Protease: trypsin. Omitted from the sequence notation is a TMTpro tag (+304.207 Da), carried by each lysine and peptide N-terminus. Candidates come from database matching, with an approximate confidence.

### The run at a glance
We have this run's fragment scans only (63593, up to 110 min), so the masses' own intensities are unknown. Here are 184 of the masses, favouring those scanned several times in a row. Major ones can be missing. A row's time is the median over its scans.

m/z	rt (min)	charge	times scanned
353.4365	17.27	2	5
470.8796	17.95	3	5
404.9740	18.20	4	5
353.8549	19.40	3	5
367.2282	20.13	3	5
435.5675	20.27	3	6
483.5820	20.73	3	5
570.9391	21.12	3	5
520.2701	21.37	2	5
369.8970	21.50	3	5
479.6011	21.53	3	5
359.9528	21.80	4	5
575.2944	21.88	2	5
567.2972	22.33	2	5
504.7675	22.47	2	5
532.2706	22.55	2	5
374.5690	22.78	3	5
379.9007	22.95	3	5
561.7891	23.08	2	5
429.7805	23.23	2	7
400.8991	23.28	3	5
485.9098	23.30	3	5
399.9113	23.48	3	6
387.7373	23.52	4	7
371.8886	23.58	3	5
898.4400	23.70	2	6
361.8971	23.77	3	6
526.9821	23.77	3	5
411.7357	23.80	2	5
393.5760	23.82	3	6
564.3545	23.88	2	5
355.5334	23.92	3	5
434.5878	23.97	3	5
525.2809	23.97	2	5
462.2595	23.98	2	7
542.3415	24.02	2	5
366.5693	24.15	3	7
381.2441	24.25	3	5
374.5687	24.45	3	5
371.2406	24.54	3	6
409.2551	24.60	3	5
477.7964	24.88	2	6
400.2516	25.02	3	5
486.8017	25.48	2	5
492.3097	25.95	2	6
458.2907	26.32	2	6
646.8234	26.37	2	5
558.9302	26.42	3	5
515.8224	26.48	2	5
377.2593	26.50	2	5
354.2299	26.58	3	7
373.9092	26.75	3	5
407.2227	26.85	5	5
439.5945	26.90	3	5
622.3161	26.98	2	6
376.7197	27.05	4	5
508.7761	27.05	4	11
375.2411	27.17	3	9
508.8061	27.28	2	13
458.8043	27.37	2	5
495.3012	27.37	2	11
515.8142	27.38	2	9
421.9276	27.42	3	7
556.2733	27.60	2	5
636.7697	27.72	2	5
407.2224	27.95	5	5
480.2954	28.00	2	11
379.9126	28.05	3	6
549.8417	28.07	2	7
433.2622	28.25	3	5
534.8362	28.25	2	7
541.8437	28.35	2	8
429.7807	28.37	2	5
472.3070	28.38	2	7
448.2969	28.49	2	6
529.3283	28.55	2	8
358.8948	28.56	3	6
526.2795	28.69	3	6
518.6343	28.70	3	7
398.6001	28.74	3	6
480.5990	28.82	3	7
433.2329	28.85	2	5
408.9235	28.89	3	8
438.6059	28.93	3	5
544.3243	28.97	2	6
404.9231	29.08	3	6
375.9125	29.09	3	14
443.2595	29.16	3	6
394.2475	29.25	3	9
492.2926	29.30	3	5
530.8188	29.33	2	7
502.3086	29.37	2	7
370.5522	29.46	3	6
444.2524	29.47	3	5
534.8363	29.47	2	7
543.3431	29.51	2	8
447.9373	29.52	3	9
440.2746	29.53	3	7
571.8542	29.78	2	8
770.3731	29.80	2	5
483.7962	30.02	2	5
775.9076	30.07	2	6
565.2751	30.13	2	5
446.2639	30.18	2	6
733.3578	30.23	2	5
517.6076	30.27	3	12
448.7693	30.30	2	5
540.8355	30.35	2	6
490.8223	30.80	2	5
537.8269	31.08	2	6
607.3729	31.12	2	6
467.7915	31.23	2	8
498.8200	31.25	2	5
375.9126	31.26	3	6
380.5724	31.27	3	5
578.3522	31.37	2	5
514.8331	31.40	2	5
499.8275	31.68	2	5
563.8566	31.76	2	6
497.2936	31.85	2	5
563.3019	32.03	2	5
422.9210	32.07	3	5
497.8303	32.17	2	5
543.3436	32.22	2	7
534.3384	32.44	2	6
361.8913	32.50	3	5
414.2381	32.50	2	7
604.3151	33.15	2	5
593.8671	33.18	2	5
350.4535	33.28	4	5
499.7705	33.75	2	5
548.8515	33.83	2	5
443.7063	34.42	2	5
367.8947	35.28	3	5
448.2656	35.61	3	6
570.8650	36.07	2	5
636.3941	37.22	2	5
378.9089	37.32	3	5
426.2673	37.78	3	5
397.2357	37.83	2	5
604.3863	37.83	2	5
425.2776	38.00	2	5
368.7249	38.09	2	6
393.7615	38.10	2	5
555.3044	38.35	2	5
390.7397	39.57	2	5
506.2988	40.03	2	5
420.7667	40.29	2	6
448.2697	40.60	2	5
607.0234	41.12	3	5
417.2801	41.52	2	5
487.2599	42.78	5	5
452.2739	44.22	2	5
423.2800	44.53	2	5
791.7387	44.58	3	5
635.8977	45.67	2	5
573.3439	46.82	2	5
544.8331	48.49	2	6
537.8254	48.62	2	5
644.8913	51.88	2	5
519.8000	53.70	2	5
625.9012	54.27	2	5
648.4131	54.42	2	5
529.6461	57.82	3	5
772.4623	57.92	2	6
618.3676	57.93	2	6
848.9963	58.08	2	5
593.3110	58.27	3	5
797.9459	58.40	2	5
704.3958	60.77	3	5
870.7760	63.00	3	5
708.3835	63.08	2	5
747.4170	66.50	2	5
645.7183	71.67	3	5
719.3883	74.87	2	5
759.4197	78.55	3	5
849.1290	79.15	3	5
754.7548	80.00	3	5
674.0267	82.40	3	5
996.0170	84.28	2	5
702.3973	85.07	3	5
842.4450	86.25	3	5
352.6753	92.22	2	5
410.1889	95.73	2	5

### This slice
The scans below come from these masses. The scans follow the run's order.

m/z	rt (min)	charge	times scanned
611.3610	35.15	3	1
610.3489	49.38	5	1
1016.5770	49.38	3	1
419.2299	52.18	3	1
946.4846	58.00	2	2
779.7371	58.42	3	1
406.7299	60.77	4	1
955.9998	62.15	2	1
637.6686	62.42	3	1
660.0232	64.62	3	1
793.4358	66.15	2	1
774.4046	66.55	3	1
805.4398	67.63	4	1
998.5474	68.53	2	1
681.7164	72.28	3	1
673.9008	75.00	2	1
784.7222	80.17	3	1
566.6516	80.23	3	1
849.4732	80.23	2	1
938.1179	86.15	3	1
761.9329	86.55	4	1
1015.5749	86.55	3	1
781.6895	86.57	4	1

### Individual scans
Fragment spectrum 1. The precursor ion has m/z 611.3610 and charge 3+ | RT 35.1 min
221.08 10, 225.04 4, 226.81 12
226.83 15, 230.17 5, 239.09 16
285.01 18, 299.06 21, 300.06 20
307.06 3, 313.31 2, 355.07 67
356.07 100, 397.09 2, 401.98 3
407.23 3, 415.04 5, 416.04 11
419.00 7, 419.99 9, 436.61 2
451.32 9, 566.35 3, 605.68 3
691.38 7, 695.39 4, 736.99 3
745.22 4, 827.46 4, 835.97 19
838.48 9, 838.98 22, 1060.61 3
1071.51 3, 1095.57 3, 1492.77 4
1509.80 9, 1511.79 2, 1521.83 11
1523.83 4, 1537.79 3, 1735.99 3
Explained peaks:
| m/z | ion |
|---|---|
| 451.32 | y1 |
| 566.35 | y2 |
| 695.39 | y3 |
| 1095.57 | y8 |
| 691.38 | b8^2 |
What it could be: {"KGANSAEDK": 0.90}

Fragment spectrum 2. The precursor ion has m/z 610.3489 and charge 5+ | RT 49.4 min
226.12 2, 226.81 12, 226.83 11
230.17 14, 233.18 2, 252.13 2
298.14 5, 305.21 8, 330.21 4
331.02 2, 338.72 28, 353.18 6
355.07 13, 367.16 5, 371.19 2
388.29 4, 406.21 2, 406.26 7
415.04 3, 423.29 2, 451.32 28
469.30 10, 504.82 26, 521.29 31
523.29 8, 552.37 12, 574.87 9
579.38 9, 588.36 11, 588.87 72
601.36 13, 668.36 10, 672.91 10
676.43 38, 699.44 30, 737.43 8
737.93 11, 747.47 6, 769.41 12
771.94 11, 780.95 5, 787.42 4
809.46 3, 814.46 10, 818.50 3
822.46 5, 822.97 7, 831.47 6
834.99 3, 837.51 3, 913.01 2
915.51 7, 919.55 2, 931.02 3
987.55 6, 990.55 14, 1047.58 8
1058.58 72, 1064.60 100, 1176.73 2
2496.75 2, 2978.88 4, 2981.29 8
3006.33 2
Explained peaks:
| m/z | ion |
|---|---|
| 451.32 | y1 |
| 579.38 | y2 |
| 676.43 | y3 |
| 338.72 | y3^2 |
| 747.47 | y4 |
| 818.50 | y5 |
| 919.55 | y6 |
| 469.30 | b3^2 |
| 504.82 | b4^2 |
| 1176.73 | b6 |
| 588.87 | b6^2 |
| 672.91 | b8^2 |
| 737.43 | b9^2 |
| 780.95 | b10^2 |
| 831.47 | b11^2 |
| 330.21 | y3-NH3^2 |
| 771.94 | b10-H2O^2 |
| 822.46 | b11-H2O^2 |
| 298.14 | int(EAP) |
| 371.19 | int(TPTA) |
| 305.21 | intact tag |
| 737.93 | b9^2 iso1 |
| 822.97 | b11-H2O^2 iso1 |
What it could be: {"KAEAPAPAESTPTPTATAAPQK": 0.99}

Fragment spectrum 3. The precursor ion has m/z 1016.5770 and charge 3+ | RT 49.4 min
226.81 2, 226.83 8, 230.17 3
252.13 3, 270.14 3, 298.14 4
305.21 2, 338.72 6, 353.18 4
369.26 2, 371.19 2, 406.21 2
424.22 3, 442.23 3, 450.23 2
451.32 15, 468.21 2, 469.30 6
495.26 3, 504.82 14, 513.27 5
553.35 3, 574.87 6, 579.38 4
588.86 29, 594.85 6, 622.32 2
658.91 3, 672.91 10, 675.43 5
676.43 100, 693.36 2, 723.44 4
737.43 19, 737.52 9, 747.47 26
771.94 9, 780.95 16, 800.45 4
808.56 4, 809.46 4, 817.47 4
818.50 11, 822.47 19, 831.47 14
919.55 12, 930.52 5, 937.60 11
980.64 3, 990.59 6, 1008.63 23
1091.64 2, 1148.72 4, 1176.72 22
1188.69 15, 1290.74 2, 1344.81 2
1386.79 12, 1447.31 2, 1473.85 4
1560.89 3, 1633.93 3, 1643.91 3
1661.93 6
Same neutral mass as scan 2, at another charge and at about the same time. Shared peaks include scan 2's b11^2, y1, y2, y3, y3^2, y4, y5 and y6.
Explained peaks:
| m/z | ion |
|---|---|
| 451.32 | y1 |
| 579.38 | y2 |
| 676.43 | y3 |
| 338.72 | y3^2 |
| 747.47 | y4 |
| 818.50 | y5 |
| 919.55 | y6 |
| 990.59 | y7 |
| 1091.64 | y8 |
| 1188.69 | y9 |
| 594.85 | y9^2 |
| 1386.79 | y11 |
| 737.52 | b1 |
| 369.26 | b1^2 |
| 808.56 | b2 |
| 937.60 | b3 |
| 469.30 | b3^2 |
| 1008.63 | b4 |
| 504.82 | b4^2 |
| 553.35 | b5^2 |
| 1176.72 | b6 |
| 588.86 | b6^2 |
| 1344.81 | b8 |
| 672.91 | b8^2 |
| 1473.85 | b9 |
| 737.43 | b9^2 |
| 1560.89 | b10 |
| 780.95 | b10^2 |
| 1661.93 | b11 |
| 831.47 | b11^2 |
| 930.52 | b13^2 |
| 771.94 | b10-H2O^2 |
| 1643.91 | b11-H2O |
| 822.47 | b11-H2O^2 |
| 980.64 | a4 |
| 1148.72 | a6 |
| 252.13 | int(PTA-H2O) |
| 270.14 | int(PTA) |
| 298.14 | int(EAP) |
| 371.19 | int(TPTA) |
| 442.23 | int(PTATA) |
| 513.27 | int(PTATAA) |
| 305.21 | intact tag |
What it could be: {"KAEAPAPAESTPTPTATAAPQK": 0.99}

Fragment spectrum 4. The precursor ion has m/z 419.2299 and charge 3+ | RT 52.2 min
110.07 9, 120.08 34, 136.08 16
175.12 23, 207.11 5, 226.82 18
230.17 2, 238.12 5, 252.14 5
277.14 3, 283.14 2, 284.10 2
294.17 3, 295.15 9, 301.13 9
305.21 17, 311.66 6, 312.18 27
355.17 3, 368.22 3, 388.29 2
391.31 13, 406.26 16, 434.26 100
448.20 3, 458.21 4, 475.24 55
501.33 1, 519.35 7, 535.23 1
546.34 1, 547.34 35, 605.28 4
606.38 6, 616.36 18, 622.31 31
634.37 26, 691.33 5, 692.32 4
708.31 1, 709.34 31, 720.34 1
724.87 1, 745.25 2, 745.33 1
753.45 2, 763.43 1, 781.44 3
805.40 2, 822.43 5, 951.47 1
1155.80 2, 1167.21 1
Explained peaks:
| m/z | ion |
|---|---|
| 175.12 | y1 |
| 312.18 | y2 |
| 475.24 | y3 |
| 238.12 | y3^2 |
| 622.31 | y4 |
| 311.66 | y4^2 |
| 709.34 | y5 |
| 355.17 | y5^2 |
| 822.43 | y6 |
| 434.26 | b1 |
| 547.34 | b2 |
| 634.37 | b3 |
| 781.44 | b4 |
| 294.17 | y2-H2O |
| 295.15 | y2-NH3 |
| 458.21 | y3-NH3 |
| 605.28 | y4-NH3 |
| 691.33 | y5-H2O |
| 692.32 | y5-NH3 |
| 805.40 | y6-NH3 |
| 616.36 | b3-H2O |
| 763.43 | b4-H2O |
| 406.26 | a1 |
| 519.35 | a2 |
| 606.38 | a3 |
| 753.45 | a4 |
| 301.13 | int(YH) |
| 448.20 | int(FYH) |
| 535.23 | int(SFYH) |
| 110.07 | immonium H |
| 120.08 | immonium F |
| 136.08 | immonium Y |
| 305.21 | intact tag |
What it could be: {"ELSFYHR": 0.99}

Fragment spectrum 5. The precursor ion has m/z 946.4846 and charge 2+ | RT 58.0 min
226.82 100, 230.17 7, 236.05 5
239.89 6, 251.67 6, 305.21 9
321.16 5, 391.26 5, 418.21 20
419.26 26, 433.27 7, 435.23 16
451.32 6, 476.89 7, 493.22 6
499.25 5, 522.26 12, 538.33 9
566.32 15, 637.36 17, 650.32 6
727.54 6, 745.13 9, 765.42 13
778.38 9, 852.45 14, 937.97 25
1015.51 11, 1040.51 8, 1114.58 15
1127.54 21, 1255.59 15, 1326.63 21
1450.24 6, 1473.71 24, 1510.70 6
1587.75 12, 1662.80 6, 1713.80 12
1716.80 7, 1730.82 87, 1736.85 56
Explained peaks:
| m/z | ion |
|---|---|
| 435.23 | y3 |
| 522.26 | y4 |
| 650.32 | y5 |
| 778.38 | y6 |
| 1040.51 | y8 |
| 1127.54 | y9 |
| 1255.59 | y10 |
| 1326.63 | y11 |
| 1473.71 | y12 |
| 419.26 | b1 |
| 566.32 | b2 |
| 637.36 | b3 |
| 765.42 | b4 |
| 852.45 | b5 |
| 1015.51 | b6 |
| 1114.58 | b7 |
| 321.16 | y2-NH3 |
| 418.21 | y3-NH3 |
| 391.26 | a1 |
| 538.33 | a2 |
| 937.97 | parent-NH3^2 |
| 305.21 | intact tag |
What it could be: {"NFAQSYVQQSPYR": 0.99}

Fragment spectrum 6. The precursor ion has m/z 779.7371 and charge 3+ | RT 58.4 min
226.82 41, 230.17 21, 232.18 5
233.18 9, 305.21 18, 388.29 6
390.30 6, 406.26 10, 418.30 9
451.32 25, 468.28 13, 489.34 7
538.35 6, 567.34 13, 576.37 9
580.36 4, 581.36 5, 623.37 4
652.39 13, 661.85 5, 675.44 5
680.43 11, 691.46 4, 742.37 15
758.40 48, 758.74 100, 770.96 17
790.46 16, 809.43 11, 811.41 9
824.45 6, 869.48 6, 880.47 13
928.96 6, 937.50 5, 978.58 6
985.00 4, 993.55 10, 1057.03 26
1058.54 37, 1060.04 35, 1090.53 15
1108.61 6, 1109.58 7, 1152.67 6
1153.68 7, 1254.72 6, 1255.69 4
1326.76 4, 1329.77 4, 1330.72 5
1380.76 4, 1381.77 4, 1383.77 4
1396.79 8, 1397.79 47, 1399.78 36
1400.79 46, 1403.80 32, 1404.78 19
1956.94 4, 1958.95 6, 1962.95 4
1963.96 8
Explained peaks:
| m/z | ion |
|---|---|
| 451.32 | y1 |
| 538.35 | y2 |
| 652.39 | y3 |
| 418.30 | b1 |
| 489.34 | b2 |
| 576.37 | b3 |
| 675.44 | b4 |
| 790.46 | b5 |
| 390.30 | a1 |
| 758.40 | parent-CH4SO^3 |
| 305.21 | intact tag |
| 758.74 | parent-CH4SO^3 iso1 |
What it could be: {"LASVDQFRDSM[+15.9949]DNSK": 0.90}

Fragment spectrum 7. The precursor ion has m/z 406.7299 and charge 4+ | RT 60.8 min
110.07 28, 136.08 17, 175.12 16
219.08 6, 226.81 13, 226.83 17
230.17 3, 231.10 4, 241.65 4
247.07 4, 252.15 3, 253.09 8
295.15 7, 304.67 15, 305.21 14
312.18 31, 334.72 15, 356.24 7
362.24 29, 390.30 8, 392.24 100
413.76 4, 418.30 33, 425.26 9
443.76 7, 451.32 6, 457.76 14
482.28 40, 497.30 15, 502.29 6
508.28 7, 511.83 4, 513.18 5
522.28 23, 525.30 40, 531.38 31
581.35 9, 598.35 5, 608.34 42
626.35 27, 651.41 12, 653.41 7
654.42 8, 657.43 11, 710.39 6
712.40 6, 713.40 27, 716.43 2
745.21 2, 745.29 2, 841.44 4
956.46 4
Explained peaks:
| m/z | ion |
|---|---|
| 175.12 | y1 |
| 312.18 | y2 |
| 425.26 | y3 |
| 482.28 | y4 |
| 241.65 | y4^2 |
| 581.35 | y5 |
| 710.39 | y6 |
| 841.44 | y7 |
| 956.46 | y8 |
| 418.30 | b1 |
| 531.38 | b2 |
| 334.72 | b3^2 |
| 392.24 | b4^2 |
| 457.76 | b5^2 |
| 522.28 | b6^2 |
| 295.15 | y2-NH3 |
| 390.30 | a1 |
| 219.08 | int(DM-CO) |
| 247.07 | int(DM) |
| 253.09 | int(HD) |
| 513.18 | int(HDME) |
| 110.07 | immonium H |
| 305.21 | intact tag |
What it could be: {"LLHDMEVGIHR": 0.50, "LIHDMEVGIHR": 0.50}

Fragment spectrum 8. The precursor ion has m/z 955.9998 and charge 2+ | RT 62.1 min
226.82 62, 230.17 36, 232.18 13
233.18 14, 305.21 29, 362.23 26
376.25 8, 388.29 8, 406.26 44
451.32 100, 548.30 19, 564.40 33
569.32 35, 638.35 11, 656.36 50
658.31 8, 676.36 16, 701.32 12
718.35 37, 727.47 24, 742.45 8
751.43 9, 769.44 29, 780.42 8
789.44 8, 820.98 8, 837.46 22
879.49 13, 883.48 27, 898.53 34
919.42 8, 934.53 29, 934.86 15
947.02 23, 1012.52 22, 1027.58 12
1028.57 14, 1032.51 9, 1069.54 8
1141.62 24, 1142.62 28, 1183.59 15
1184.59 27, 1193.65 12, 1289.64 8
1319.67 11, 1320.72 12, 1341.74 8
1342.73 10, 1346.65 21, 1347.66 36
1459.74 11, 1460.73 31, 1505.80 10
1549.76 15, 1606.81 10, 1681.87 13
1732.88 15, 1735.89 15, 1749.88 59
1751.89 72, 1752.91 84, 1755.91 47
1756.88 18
Explained peaks:
| m/z | ion |
|---|---|
| 718.35 | y6 |
| 919.42 | y8 |
| 1032.51 | y9 |
| 1289.64 | y12 |
| 1549.76 | y14 |
| 362.23 | b1 |
| 780.42 | b5 |
| 879.49 | b6 |
| 1193.65 | b9 |
| 701.32 | y6-NH3 |
| 305.21 | intact tag |
What it could be: {"GPYGTVLSNPPYGER": 0.55, "GPYGTVISNPPYGER": 0.30}
Probable second peptide in the scan: TYSINEGNYIK [z=2] - y1 451.32, y2 564.40, b2 569.32, b3 656.36, y3 727.47, b4 769.44, b5 883.48, y5 898.53, y6 1027.58, b7 1069.54, y7 1141.62, b8 1183.59, y9 1341.74, b9 1346.65, b10 1459.74

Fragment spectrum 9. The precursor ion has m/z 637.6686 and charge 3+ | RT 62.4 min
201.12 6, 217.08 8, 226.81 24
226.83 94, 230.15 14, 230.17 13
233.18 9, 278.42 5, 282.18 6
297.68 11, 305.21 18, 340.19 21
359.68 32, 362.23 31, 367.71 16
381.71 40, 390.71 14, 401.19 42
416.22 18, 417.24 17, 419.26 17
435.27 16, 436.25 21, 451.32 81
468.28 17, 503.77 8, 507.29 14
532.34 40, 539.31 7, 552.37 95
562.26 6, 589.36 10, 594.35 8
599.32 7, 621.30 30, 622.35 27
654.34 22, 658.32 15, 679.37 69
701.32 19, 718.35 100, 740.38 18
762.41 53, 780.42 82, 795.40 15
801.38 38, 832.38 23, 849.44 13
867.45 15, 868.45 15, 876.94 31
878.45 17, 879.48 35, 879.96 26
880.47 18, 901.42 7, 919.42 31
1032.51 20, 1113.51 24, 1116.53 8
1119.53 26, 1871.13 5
Explained peaks:
| m/z | ion |
|---|---|
| 621.30 | y5 |
| 718.35 | y6 |
| 359.68 | y6^2 |
| 832.38 | y7 |
| 919.42 | y8 |
| 1032.51 | y9 |
| 362.23 | b1 |
| 622.35 | b3 |
| 679.37 | b4 |
| 780.42 | b5 |
| 879.48 | b6 |
| 701.32 | y6-NH3 |
| 901.42 | y8-H2O |
| 762.41 | b5-H2O |
| 594.35 | a3 |
| 305.21 | intact tag |
What it could be: {"GPYGTVLSNPPYGER": 0.65, "GPYGTVISNPPYGER": 0.35}

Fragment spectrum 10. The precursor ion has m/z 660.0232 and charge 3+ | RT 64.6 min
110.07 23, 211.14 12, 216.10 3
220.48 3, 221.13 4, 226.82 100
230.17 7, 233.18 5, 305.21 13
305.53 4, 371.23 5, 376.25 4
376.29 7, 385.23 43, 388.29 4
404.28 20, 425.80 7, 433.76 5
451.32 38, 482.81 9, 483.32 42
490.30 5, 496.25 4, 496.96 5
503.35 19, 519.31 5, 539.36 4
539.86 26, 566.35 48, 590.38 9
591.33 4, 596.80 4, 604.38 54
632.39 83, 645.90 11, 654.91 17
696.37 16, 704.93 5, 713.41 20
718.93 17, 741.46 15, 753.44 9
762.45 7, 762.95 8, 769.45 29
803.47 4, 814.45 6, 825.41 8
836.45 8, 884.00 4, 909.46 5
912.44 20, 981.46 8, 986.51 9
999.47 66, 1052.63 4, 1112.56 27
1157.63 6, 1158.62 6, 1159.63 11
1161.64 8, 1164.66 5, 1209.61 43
Explained peaks:
| m/z | ion |
|---|---|
| 496.25 | y4 |
| 696.37 | y6 |
| 825.41 | y7 |
| 912.44 | y8 |
| 999.47 | y9 |
| 1112.56 | y10 |
| 1209.61 | y11 |
| 404.28 | b1 |
| 503.35 | b2 |
| 632.39 | b3 |
| 769.45 | b4 |
| 385.23 | b4^2 |
| 433.76 | b5^2 |
| 490.30 | b6^2 |
| 591.33 | y5-H2O |
| 981.46 | y9-H2O |
| 376.29 | a1 |
| 741.46 | a4 |
| 211.14 | int(PL) |
| 110.07 | immonium H |
| 305.21 | intact tag |
What it could be: {"VVEHPLSSESLFSSR": 0.99}

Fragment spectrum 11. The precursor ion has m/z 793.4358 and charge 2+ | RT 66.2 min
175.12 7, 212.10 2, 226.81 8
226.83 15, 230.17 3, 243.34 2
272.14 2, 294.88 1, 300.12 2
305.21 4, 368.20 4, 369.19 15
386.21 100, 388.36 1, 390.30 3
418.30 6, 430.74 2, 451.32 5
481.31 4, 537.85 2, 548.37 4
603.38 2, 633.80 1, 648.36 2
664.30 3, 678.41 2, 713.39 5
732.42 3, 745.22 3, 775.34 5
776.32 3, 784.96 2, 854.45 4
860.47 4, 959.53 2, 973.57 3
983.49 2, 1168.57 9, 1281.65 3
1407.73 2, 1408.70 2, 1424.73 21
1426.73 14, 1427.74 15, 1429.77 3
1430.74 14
Explained peaks:
| m/z | ion |
|---|---|
| 175.12 | y1 |
| 854.45 | y6 |
| 983.49 | y7 |
| 1168.57 | y9 |
| 418.30 | b1 |
| 603.38 | b3 |
| 732.42 | b4 |
| 860.47 | b5 |
| 973.57 | b6 |
| 390.30 | a1 |
| 305.21 | intact tag |
What it could be: {"IGQEQLQFYR": 0.90}

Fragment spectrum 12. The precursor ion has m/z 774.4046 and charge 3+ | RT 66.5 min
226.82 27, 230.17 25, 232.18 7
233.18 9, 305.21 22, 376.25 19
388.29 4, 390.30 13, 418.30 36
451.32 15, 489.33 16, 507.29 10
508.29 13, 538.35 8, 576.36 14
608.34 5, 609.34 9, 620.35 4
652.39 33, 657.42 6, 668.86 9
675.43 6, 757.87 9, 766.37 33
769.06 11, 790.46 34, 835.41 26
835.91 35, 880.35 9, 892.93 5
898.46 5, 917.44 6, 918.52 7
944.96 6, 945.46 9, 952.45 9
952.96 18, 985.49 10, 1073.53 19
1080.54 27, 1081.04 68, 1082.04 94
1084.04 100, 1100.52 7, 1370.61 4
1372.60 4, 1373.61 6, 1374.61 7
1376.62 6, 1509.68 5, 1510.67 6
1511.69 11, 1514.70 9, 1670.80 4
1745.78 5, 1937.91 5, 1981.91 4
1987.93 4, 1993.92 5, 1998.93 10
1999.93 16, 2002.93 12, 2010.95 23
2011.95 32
Compared with scan 6, the neutral mass is about 16.00 Da lighter. The peaks in common include that scan's b1, b2, b3, b4, b5, y1, y2 and y3.
Explained peaks:
| m/z | ion |
|---|---|
| 451.32 | y1 |
| 538.35 | y2 |
| 652.39 | y3 |
| 898.46 | y5 |
| 985.49 | y6 |
| 1100.52 | y7 |
| 766.37 | y10^2 |
| 952.45 | y14^2 |
| 418.30 | b1 |
| 489.33 | b2 |
| 576.36 | b3 |
| 675.43 | b4 |
| 790.46 | b5 |
| 918.52 | b6 |
| 668.86 | b9^2 |
| 835.41 | b12^2 |
| 657.42 | b4-H2O |
| 390.30 | a1 |
| 305.21 | intact tag |
| 835.91 | b12^2 iso1 |
| 952.96 | y14^2 iso1 |
What it could be: {"LASVDQFRDSMDNSK": 0.98}

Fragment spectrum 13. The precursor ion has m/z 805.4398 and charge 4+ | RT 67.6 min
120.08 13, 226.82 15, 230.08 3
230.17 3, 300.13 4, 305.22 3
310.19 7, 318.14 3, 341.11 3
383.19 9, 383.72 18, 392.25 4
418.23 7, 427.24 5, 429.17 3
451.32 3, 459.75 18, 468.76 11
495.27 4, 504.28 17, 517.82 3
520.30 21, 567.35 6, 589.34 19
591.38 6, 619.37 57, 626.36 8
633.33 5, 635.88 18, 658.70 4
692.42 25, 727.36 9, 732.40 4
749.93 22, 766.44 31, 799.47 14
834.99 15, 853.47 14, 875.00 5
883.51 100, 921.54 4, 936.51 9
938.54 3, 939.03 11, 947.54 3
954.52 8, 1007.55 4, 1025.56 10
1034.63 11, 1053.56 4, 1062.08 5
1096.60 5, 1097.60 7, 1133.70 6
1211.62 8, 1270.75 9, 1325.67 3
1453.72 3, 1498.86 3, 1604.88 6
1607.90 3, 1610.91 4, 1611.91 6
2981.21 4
Explained peaks:
| m/z | ion |
|---|---|
| 451.32 | y1 |
| 921.54 | y5 |
| 1034.63 | y6 |
| 517.82 | y6^2 |
| 1133.70 | y7 |
| 567.35 | y7^2 |
| 1270.75 | y8 |
| 635.88 | y8^2 |
| 692.42 | y9^2 |
| 1498.86 | y10 |
| 749.93 | y10^2 |
| 799.47 | y11^2 |
| 834.99 | y12^2 |
| 883.51 | y13^2 |
| 589.34 | y13^3 |
| 947.54 | y14^2 |
| 1062.08 | y16^2 |
| 1097.60 | y17^2 |
| 392.25 | b1 |
| 520.30 | b2 |
| 619.37 | b3 |
| 766.44 | b4 |
| 853.47 | b5 |
| 954.52 | b6 |
| 1025.56 | b7 |
| 1096.60 | b8 |
| 1211.62 | b9 |
| 1325.67 | b10 |
| 1453.72 | b11 |
| 875.00 | y13-NH3^2 |
| 938.54 | y14-H2O^2 |
| 939.03 | y14-NH3^2 |
| 1053.56 | y16-NH3^2 |
| 936.51 | b6-H2O |
| 1007.55 | b7-H2O |
| 591.38 | a3 |
| 230.08 | int(DN) |
| 383.19 | int(PAVD) |
| 429.17 | int(ADNQ) |
| 633.33 | int(PAVDIH) |
| 120.08 | immonium F |
| 305.22 | intact tag |
What it could be: {"SQVFSTAADNQPAVDIHVLQGERK": 0.99}

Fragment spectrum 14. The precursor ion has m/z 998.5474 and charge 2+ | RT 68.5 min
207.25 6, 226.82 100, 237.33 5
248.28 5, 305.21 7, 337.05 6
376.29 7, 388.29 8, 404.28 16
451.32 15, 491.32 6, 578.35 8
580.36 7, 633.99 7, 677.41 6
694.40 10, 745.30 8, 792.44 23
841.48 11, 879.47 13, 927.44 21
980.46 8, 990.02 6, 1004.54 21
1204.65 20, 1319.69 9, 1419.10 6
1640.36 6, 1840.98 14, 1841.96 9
Explained peaks:
| m/z | ion |
|---|---|
| 451.32 | y1 |
| 580.36 | y2 |
| 694.40 | y3 |
| 841.48 | y4 |
| 1004.54 | y5 |
| 1204.65 | y7 |
| 1319.69 | y8 |
| 404.28 | b1 |
| 491.32 | b2 |
| 578.35 | b3 |
| 677.41 | b4 |
| 792.44 | b5 |
| 879.47 | b6 |
| 376.29 | a1 |
| 305.21 | intact tag |
What it could be: {"VSSVN[+0.9840]SIYFNEK": 0.99}

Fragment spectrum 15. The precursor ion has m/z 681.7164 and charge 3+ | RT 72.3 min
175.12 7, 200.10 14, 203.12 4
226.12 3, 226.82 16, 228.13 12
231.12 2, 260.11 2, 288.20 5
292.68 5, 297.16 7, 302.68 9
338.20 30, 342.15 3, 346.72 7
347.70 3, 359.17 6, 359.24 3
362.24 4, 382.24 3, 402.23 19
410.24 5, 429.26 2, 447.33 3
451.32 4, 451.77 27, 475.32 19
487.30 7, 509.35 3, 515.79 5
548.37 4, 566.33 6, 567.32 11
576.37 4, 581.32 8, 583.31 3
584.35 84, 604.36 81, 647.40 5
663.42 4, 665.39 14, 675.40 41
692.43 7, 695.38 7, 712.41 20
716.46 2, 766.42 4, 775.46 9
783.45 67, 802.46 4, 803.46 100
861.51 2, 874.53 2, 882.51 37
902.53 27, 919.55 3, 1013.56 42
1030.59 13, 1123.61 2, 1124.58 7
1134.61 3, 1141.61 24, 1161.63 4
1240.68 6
Explained peaks:
| m/z | ion |
|---|---|
| 175.12 | y1 |
| 288.20 | y2 |
| 359.24 | y3 |
| 487.30 | y5 |
| 584.35 | y6 |
| 292.68 | y6^2 |
| 712.41 | y7 |
| 783.45 | y8 |
| 882.51 | y9 |
| 1013.56 | y10 |
| 1141.61 | y11 |
| 1240.68 | y12 |
| 362.24 | b1 |
| 475.32 | b2 |
| 604.36 | b3 |
| 675.40 | b4 |
| 803.46 | b5 |
| 902.53 | b6 |
| 1030.59 | b7 |
| 1161.63 | b8 |
| 567.32 | y6-NH3 |
| 695.38 | y7-NH3 |
| 766.42 | y8-NH3 |
| 1124.58 | y11-NH3 |
| 447.33 | a2 |
| 576.37 | a3 |
| 647.40 | a4 |
| 775.46 | a5 |
| 874.53 | a6 |
| 200.10 | int(AQ) |
| 203.12 | int(MV-CO) |
| 226.12 | int(QP) |
| 228.13 | int(QV) |
| 231.12 | int(MV) |
| 260.11 | int(QM) |
| 297.16 | int(AQP) |
| 359.17 | int(VQM) |
| 410.24 | int(PGAAL) |
What it could be: {"GLEAQVQMVAQPGAALR": 0.99}

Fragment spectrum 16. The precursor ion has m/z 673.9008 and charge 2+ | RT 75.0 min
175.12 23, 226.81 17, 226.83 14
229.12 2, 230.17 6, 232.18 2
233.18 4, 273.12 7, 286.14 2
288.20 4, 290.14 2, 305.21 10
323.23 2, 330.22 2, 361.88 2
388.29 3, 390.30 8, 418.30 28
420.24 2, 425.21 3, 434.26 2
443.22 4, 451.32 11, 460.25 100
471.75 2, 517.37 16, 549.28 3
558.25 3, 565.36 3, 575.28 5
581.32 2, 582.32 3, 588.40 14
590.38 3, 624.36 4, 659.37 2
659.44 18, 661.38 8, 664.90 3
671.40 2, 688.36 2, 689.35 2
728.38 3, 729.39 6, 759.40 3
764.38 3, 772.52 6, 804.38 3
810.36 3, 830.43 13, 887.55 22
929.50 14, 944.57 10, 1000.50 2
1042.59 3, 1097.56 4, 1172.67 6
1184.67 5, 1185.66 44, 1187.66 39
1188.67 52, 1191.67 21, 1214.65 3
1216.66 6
Explained peaks:
| m/z | ion |
|---|---|
| 175.12 | y1 |
| 290.14 | y2 |
| 460.25 | y4 |
| 575.28 | y5 |
| 688.36 | y6 |
| 759.40 | y7 |
| 830.43 | y8 |
| 929.50 | y9 |
| 418.30 | b1 |
| 517.37 | b2 |
| 588.40 | b3 |
| 659.44 | b4 |
| 772.52 | b5 |
| 887.55 | b6 |
| 944.57 | b7 |
| 273.12 | y2-NH3 |
| 443.22 | y4-NH3 |
| 558.25 | y5-NH3 |
| 390.30 | a1 |
| 664.90 | parent-H2O^2 |
| 229.12 | int(ID) |
| 286.14 | int(IDG) |
| 305.21 | intact tag |
What it could be: {"LVAAIDGIDR": 0.99}
Probable second peptide in the scan: GGYFPVPPVDSAQDIR [z=3] - y2 288.20, b3 582.32, y6 689.35, b4 729.39, y7 804.38, y9 1000.50, y10 1097.56

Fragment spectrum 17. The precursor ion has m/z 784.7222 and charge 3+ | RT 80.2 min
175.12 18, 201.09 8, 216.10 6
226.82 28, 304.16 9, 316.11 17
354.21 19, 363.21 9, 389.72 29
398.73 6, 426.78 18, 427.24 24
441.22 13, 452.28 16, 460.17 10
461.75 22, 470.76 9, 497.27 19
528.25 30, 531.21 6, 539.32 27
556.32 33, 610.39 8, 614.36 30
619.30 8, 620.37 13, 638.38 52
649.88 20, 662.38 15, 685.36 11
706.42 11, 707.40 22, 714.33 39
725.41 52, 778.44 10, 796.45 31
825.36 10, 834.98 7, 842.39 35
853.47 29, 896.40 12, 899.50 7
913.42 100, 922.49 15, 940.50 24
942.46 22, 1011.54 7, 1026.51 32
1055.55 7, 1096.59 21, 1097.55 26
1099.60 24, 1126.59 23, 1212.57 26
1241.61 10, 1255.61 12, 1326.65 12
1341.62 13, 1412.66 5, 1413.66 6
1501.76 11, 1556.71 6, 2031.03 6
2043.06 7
Explained peaks:
| m/z | ion |
|---|---|
| 175.12 | y1 |
| 304.16 | y2 |
| 441.22 | y3 |
| 528.25 | y4 |
| 714.33 | y5 |
| 842.39 | y6 |
| 913.42 | y7 |
| 1026.51 | y8 |
| 1097.55 | y9 |
| 1212.57 | y10 |
| 1341.62 | y11 |
| 1412.66 | y12 |
| 1556.71 | y14 |
| 452.28 | b1 |
| 539.32 | b2 |
| 638.38 | b3 |
| 725.41 | b4 |
| 796.45 | b5 |
| 853.47 | b6 |
| 940.50 | b7 |
| 1011.54 | b8 |
| 1255.61 | b10 |
| 1326.65 | b11 |
| 825.36 | y6-NH3 |
| 896.40 | y7-NH3 |
| 620.37 | b3-H2O |
| 707.40 | b4-H2O |
| 778.44 | b5-H2O |
| 922.49 | b7-H2O |
| 610.39 | a3 |
| 201.09 | int(AE) |
| 216.10 | int(SAG) |
| 316.11 | int(AED) |
| 1413.66 | y12 iso1 |
What it could be: {"FSVSAGSAEDAIAQWSHER": 0.99}

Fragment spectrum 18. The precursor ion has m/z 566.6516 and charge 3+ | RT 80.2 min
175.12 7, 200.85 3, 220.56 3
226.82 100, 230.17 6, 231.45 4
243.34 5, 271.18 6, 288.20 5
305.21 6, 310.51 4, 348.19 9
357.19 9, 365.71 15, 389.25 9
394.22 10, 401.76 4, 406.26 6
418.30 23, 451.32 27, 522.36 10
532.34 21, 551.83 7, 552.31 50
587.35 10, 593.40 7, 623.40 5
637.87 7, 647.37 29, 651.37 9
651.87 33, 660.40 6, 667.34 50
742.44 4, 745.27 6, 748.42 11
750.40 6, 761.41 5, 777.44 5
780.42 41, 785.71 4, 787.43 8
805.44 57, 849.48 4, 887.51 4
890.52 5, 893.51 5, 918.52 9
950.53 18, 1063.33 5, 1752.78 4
Explained peaks:
| m/z | ion |
|---|---|
| 175.12 | y1 |
| 288.20 | y2 |
| 389.25 | y3 |
| 552.31 | y4 |
| 667.34 | y5 |
| 780.42 | y6 |
| 893.51 | y7 |
| 950.53 | y8 |
| 418.30 | b1 |
| 532.34 | b2 |
| 647.37 | b3 |
| 748.42 | b4 |
| 805.44 | b5 |
| 918.52 | b6 |
| 271.18 | y2-NH3 |
| 787.43 | b5-H2O |
| 777.44 | a5 |
| 890.52 | a6 |
| 849.48 | parent^2 |
| 305.21 | intact tag |
What it could be: {"LNDTGLLDYTIR": 0.99}

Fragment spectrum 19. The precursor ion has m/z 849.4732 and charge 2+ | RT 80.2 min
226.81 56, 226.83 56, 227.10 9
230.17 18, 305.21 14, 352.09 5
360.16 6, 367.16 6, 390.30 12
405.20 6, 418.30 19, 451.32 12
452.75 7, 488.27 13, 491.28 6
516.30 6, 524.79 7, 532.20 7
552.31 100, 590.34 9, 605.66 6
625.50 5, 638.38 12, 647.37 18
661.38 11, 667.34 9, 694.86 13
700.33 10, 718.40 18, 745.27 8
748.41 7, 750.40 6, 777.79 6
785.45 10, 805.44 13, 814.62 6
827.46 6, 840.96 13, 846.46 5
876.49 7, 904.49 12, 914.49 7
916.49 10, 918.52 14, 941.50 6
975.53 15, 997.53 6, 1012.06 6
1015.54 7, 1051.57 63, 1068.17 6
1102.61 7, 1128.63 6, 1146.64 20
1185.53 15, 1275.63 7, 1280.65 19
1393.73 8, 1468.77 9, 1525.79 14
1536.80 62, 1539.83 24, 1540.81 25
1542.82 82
Same neutral mass as scan 18, at another charge and at about the same time. The peaks in common include scan 18's b1, b3, b4, b5, b6, y4 and y5.
Explained peaks:
| m/z | ion |
|---|---|
| 552.31 | y4 |
| 667.34 | y5 |
| 1051.57 | y9 |
| 1280.65 | y11 |
| 418.30 | b1 |
| 647.37 | b3 |
| 748.41 | b4 |
| 805.44 | b5 |
| 918.52 | b6 |
| 1146.64 | b8 |
| 876.49 | y7-NH3 |
| 1128.63 | b8-H2O |
| 1393.73 | b10-NH3 |
| 390.30 | a1 |
| 840.96 | parent-NH3^2 |
| 305.21 | intact tag |
What it could be: {"LNDTGLLDYTIR": 0.99}
Probable second peptide in the scan: YVAFETIYAPEQMPGQQDR [z=3] - b3 638.38, y6 700.33, b4 785.45, b6 1015.54, y10 1185.53

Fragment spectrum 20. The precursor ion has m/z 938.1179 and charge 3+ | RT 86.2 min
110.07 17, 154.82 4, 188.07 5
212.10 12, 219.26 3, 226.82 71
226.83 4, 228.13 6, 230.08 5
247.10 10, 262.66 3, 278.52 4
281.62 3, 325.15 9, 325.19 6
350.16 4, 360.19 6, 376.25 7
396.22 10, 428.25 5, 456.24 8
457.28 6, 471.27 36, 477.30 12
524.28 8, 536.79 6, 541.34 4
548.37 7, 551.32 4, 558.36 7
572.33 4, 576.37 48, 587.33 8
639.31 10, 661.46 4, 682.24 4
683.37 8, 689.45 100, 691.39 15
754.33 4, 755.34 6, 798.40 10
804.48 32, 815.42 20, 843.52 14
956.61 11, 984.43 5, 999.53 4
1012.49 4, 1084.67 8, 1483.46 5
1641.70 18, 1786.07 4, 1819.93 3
Explained peaks:
| m/z | ion |
|---|---|
| 587.33 | y5 |
| 1012.49 | y8 |
| 1641.70 | y14 |
| 691.39 | b4 |
| 804.48 | b5 |
| 471.27 | b6^2 |
| 536.79 | b7^2 |
| 110.07 | immonium H |
What it could be: {"SVAELHMVPGMNDDFYDLMAPR": 0.90}
Probable second peptide in the scan: ATVLPGLQQDDETPNLPGTSLLNN [z=3] - y2 247.10, y3 360.19, b2 477.30, b3 576.37, b4 689.45, y8 815.42, b6 843.52, b7 956.61

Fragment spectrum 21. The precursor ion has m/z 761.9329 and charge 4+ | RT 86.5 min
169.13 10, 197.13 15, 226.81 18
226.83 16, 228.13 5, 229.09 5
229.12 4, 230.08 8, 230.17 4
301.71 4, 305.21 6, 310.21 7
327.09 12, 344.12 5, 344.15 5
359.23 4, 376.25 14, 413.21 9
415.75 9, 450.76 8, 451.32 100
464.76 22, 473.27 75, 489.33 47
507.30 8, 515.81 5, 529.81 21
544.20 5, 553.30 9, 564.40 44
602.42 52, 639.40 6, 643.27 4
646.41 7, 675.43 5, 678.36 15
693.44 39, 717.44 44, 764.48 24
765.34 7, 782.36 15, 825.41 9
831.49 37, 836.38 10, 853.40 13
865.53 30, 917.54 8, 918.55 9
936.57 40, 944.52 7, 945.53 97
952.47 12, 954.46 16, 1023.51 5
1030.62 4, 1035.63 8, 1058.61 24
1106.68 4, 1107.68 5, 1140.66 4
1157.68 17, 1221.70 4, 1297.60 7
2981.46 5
Explained peaks:
| m/z | ion |
|---|---|
| 451.32 | y1 |
| 564.40 | y2 |
| 693.44 | y3 |
| 764.48 | y4 |
| 865.53 | y5 |
| 936.57 | y6 |
| 1035.63 | y7 |
| 1106.68 | y8 |
| 1221.70 | y9 |
| 944.52 | y15^2 |
| 376.25 | b1 |
| 489.33 | b2 |
| 602.42 | b3 |
| 717.44 | b4 |
| 831.49 | b5 |
| 945.53 | b6 |
| 1058.61 | b7 |
| 1157.68 | b8 |
| 675.43 | y3-H2O |
| 918.55 | y6-H2O |
| 1140.66 | b8-NH3 |
| 917.54 | a6 |
| 1030.62 | a7 |
| 169.13 | int(VP-CO) |
| 197.13 | int(VP) |
| 228.13 | int(NI) |
| 229.09 | int(NN) |
| 229.12 | int(LD) |
| 230.08 | int(DN) |
| 310.21 | int(IVP) |
| 344.12 | int(DNN) |
| 553.30 | int(PVINE) |
| 305.21 | intact tag |
| 1107.68 | y8 iso1 |
What it could be: {"ALLDNNIVPVINENDAVATAEIK": 0.99}

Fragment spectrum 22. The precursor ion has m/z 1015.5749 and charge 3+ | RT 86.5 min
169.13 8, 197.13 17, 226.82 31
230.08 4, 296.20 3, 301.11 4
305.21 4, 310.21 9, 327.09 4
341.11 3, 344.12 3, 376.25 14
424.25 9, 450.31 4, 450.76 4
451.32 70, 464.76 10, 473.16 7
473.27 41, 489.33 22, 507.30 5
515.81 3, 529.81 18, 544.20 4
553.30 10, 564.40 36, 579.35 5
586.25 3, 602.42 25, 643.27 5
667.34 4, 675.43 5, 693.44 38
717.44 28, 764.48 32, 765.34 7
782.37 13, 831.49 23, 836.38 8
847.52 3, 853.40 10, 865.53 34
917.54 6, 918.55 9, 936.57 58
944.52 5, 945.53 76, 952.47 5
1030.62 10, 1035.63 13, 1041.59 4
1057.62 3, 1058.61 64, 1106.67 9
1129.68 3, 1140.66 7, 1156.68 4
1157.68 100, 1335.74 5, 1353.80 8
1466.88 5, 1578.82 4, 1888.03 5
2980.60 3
Same neutral mass as scan 21, at another charge and at about the same time. Shared peaks include scan 21's y2, y3, y4, y5, y6, y7, y8 and y15^2.
Explained peaks:
| m/z | ion |
|---|---|
| 451.32 | y1 |
| 564.40 | y2 |
| 693.44 | y3 |
| 764.48 | y4 |
| 865.53 | y5 |
| 936.57 | y6 |
| 1035.63 | y7 |
| 1106.67 | y8 |
| 1335.74 | y10 |
| 1578.82 | y12 |
| 1888.03 | y15 |
| 944.52 | y15^2 |
| 376.25 | b1 |
| 489.33 | b2 |
| 602.42 | b3 |
| 717.44 | b4 |
| 831.49 | b5 |
| 945.53 | b6 |
| 1058.61 | b7 |
| 1157.68 | b8 |
| 1353.80 | b10 |
| 1466.88 | b11 |
| 675.43 | y3-H2O |
| 847.52 | y5-H2O |
| 918.55 | y6-H2O |
| 1041.59 | b7-NH3 |
| 1140.66 | b8-NH3 |
| 917.54 | a6 |
| 1030.62 | a7 |
| 1129.68 | a8 |
| 169.13 | int(VP-CO) |
| 197.13 | int(VP) |
| 230.08 | int(DN) |
| 296.20 | int(VPV) |
| 301.11 | int(NDA) |
| 310.21 | int(IVP) |
| 344.12 | int(DNN) |
| 424.25 | int(NIVP) |
| 473.16 | int(NEND) |
| 553.30 | int(PVINE) |
| 667.34 | int(PVINEN) |
| 305.21 | intact tag |
What it could be: {"ALLDNNIVPVINENDAVATAEIK": 0.99}

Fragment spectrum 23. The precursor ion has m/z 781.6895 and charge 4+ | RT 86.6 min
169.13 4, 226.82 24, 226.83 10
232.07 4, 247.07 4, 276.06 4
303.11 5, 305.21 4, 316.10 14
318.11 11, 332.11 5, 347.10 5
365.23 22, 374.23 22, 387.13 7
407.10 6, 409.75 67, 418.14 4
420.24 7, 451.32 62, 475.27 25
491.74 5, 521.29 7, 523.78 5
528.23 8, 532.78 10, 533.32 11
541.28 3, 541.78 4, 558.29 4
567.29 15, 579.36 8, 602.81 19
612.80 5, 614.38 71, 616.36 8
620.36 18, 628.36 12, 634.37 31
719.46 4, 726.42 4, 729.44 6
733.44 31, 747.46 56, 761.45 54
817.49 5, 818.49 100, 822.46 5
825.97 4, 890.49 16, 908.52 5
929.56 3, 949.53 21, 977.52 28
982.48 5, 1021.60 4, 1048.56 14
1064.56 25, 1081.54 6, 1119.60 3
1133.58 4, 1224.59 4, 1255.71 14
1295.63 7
Explained peaks:
| m/z | ion |
|---|---|
| 579.36 | y5 |
| 908.52 | y8 |
| 1021.60 | y9 |
| 1255.71 | y11 |
| 628.36 | y11^2 |
| 726.42 | y13^2 |
| 521.29 | b2 |
| 620.36 | b3 |
| 733.44 | b4 |
| 929.56 | b6 |
| 305.21 | intact tag |
What it could be: {"TDVLPVTDDLTPTPVPHLDLTPPPIR": 0.90}

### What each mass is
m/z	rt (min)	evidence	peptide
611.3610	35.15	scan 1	KGANSAEDK
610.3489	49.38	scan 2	KAEAPAPAESTPTPTATAAPQK
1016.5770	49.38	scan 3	KAEAPAPAESTPTPTATAAPQK
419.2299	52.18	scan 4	ELSFYHR
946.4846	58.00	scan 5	NFAQSYVQQSPYR
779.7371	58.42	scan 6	LASVDQFRDSM[+15.9949]DNSK
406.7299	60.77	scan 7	LLHDMEVGIHR (I or L uncertain)
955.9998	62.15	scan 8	GPYGTVLSNPPYGER (I or L uncertain)
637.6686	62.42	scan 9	GPYGTVLSNPPYGER (I or L uncertain)
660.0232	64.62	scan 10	VVEHPLSSESLFSSR
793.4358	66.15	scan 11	IGQEQLQFYR
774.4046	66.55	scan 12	LASVDQFRDSMDNSK
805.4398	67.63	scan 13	SQVFSTAADNQPAVDIHVLQGERK
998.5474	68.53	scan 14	VSSVN[+0.9840]SIYFNEK
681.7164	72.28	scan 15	GLEAQVQMVAQPGAALR
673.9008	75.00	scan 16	LVAAIDGIDR
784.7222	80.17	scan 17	FSVSAGSAEDAIAQWSHER
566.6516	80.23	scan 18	LNDTGLLDYTIR
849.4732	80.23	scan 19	LNDTGLLDYTIR
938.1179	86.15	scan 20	SVAELHMVPGMNDDFYDLMAPR
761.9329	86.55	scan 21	ALLDNNIVPVINENDAVATAEIK
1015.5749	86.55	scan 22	ALLDNNIVPVINENDAVATAEIK
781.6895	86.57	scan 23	TDVLPVTDDLTPTPVPHLDLTPPPIR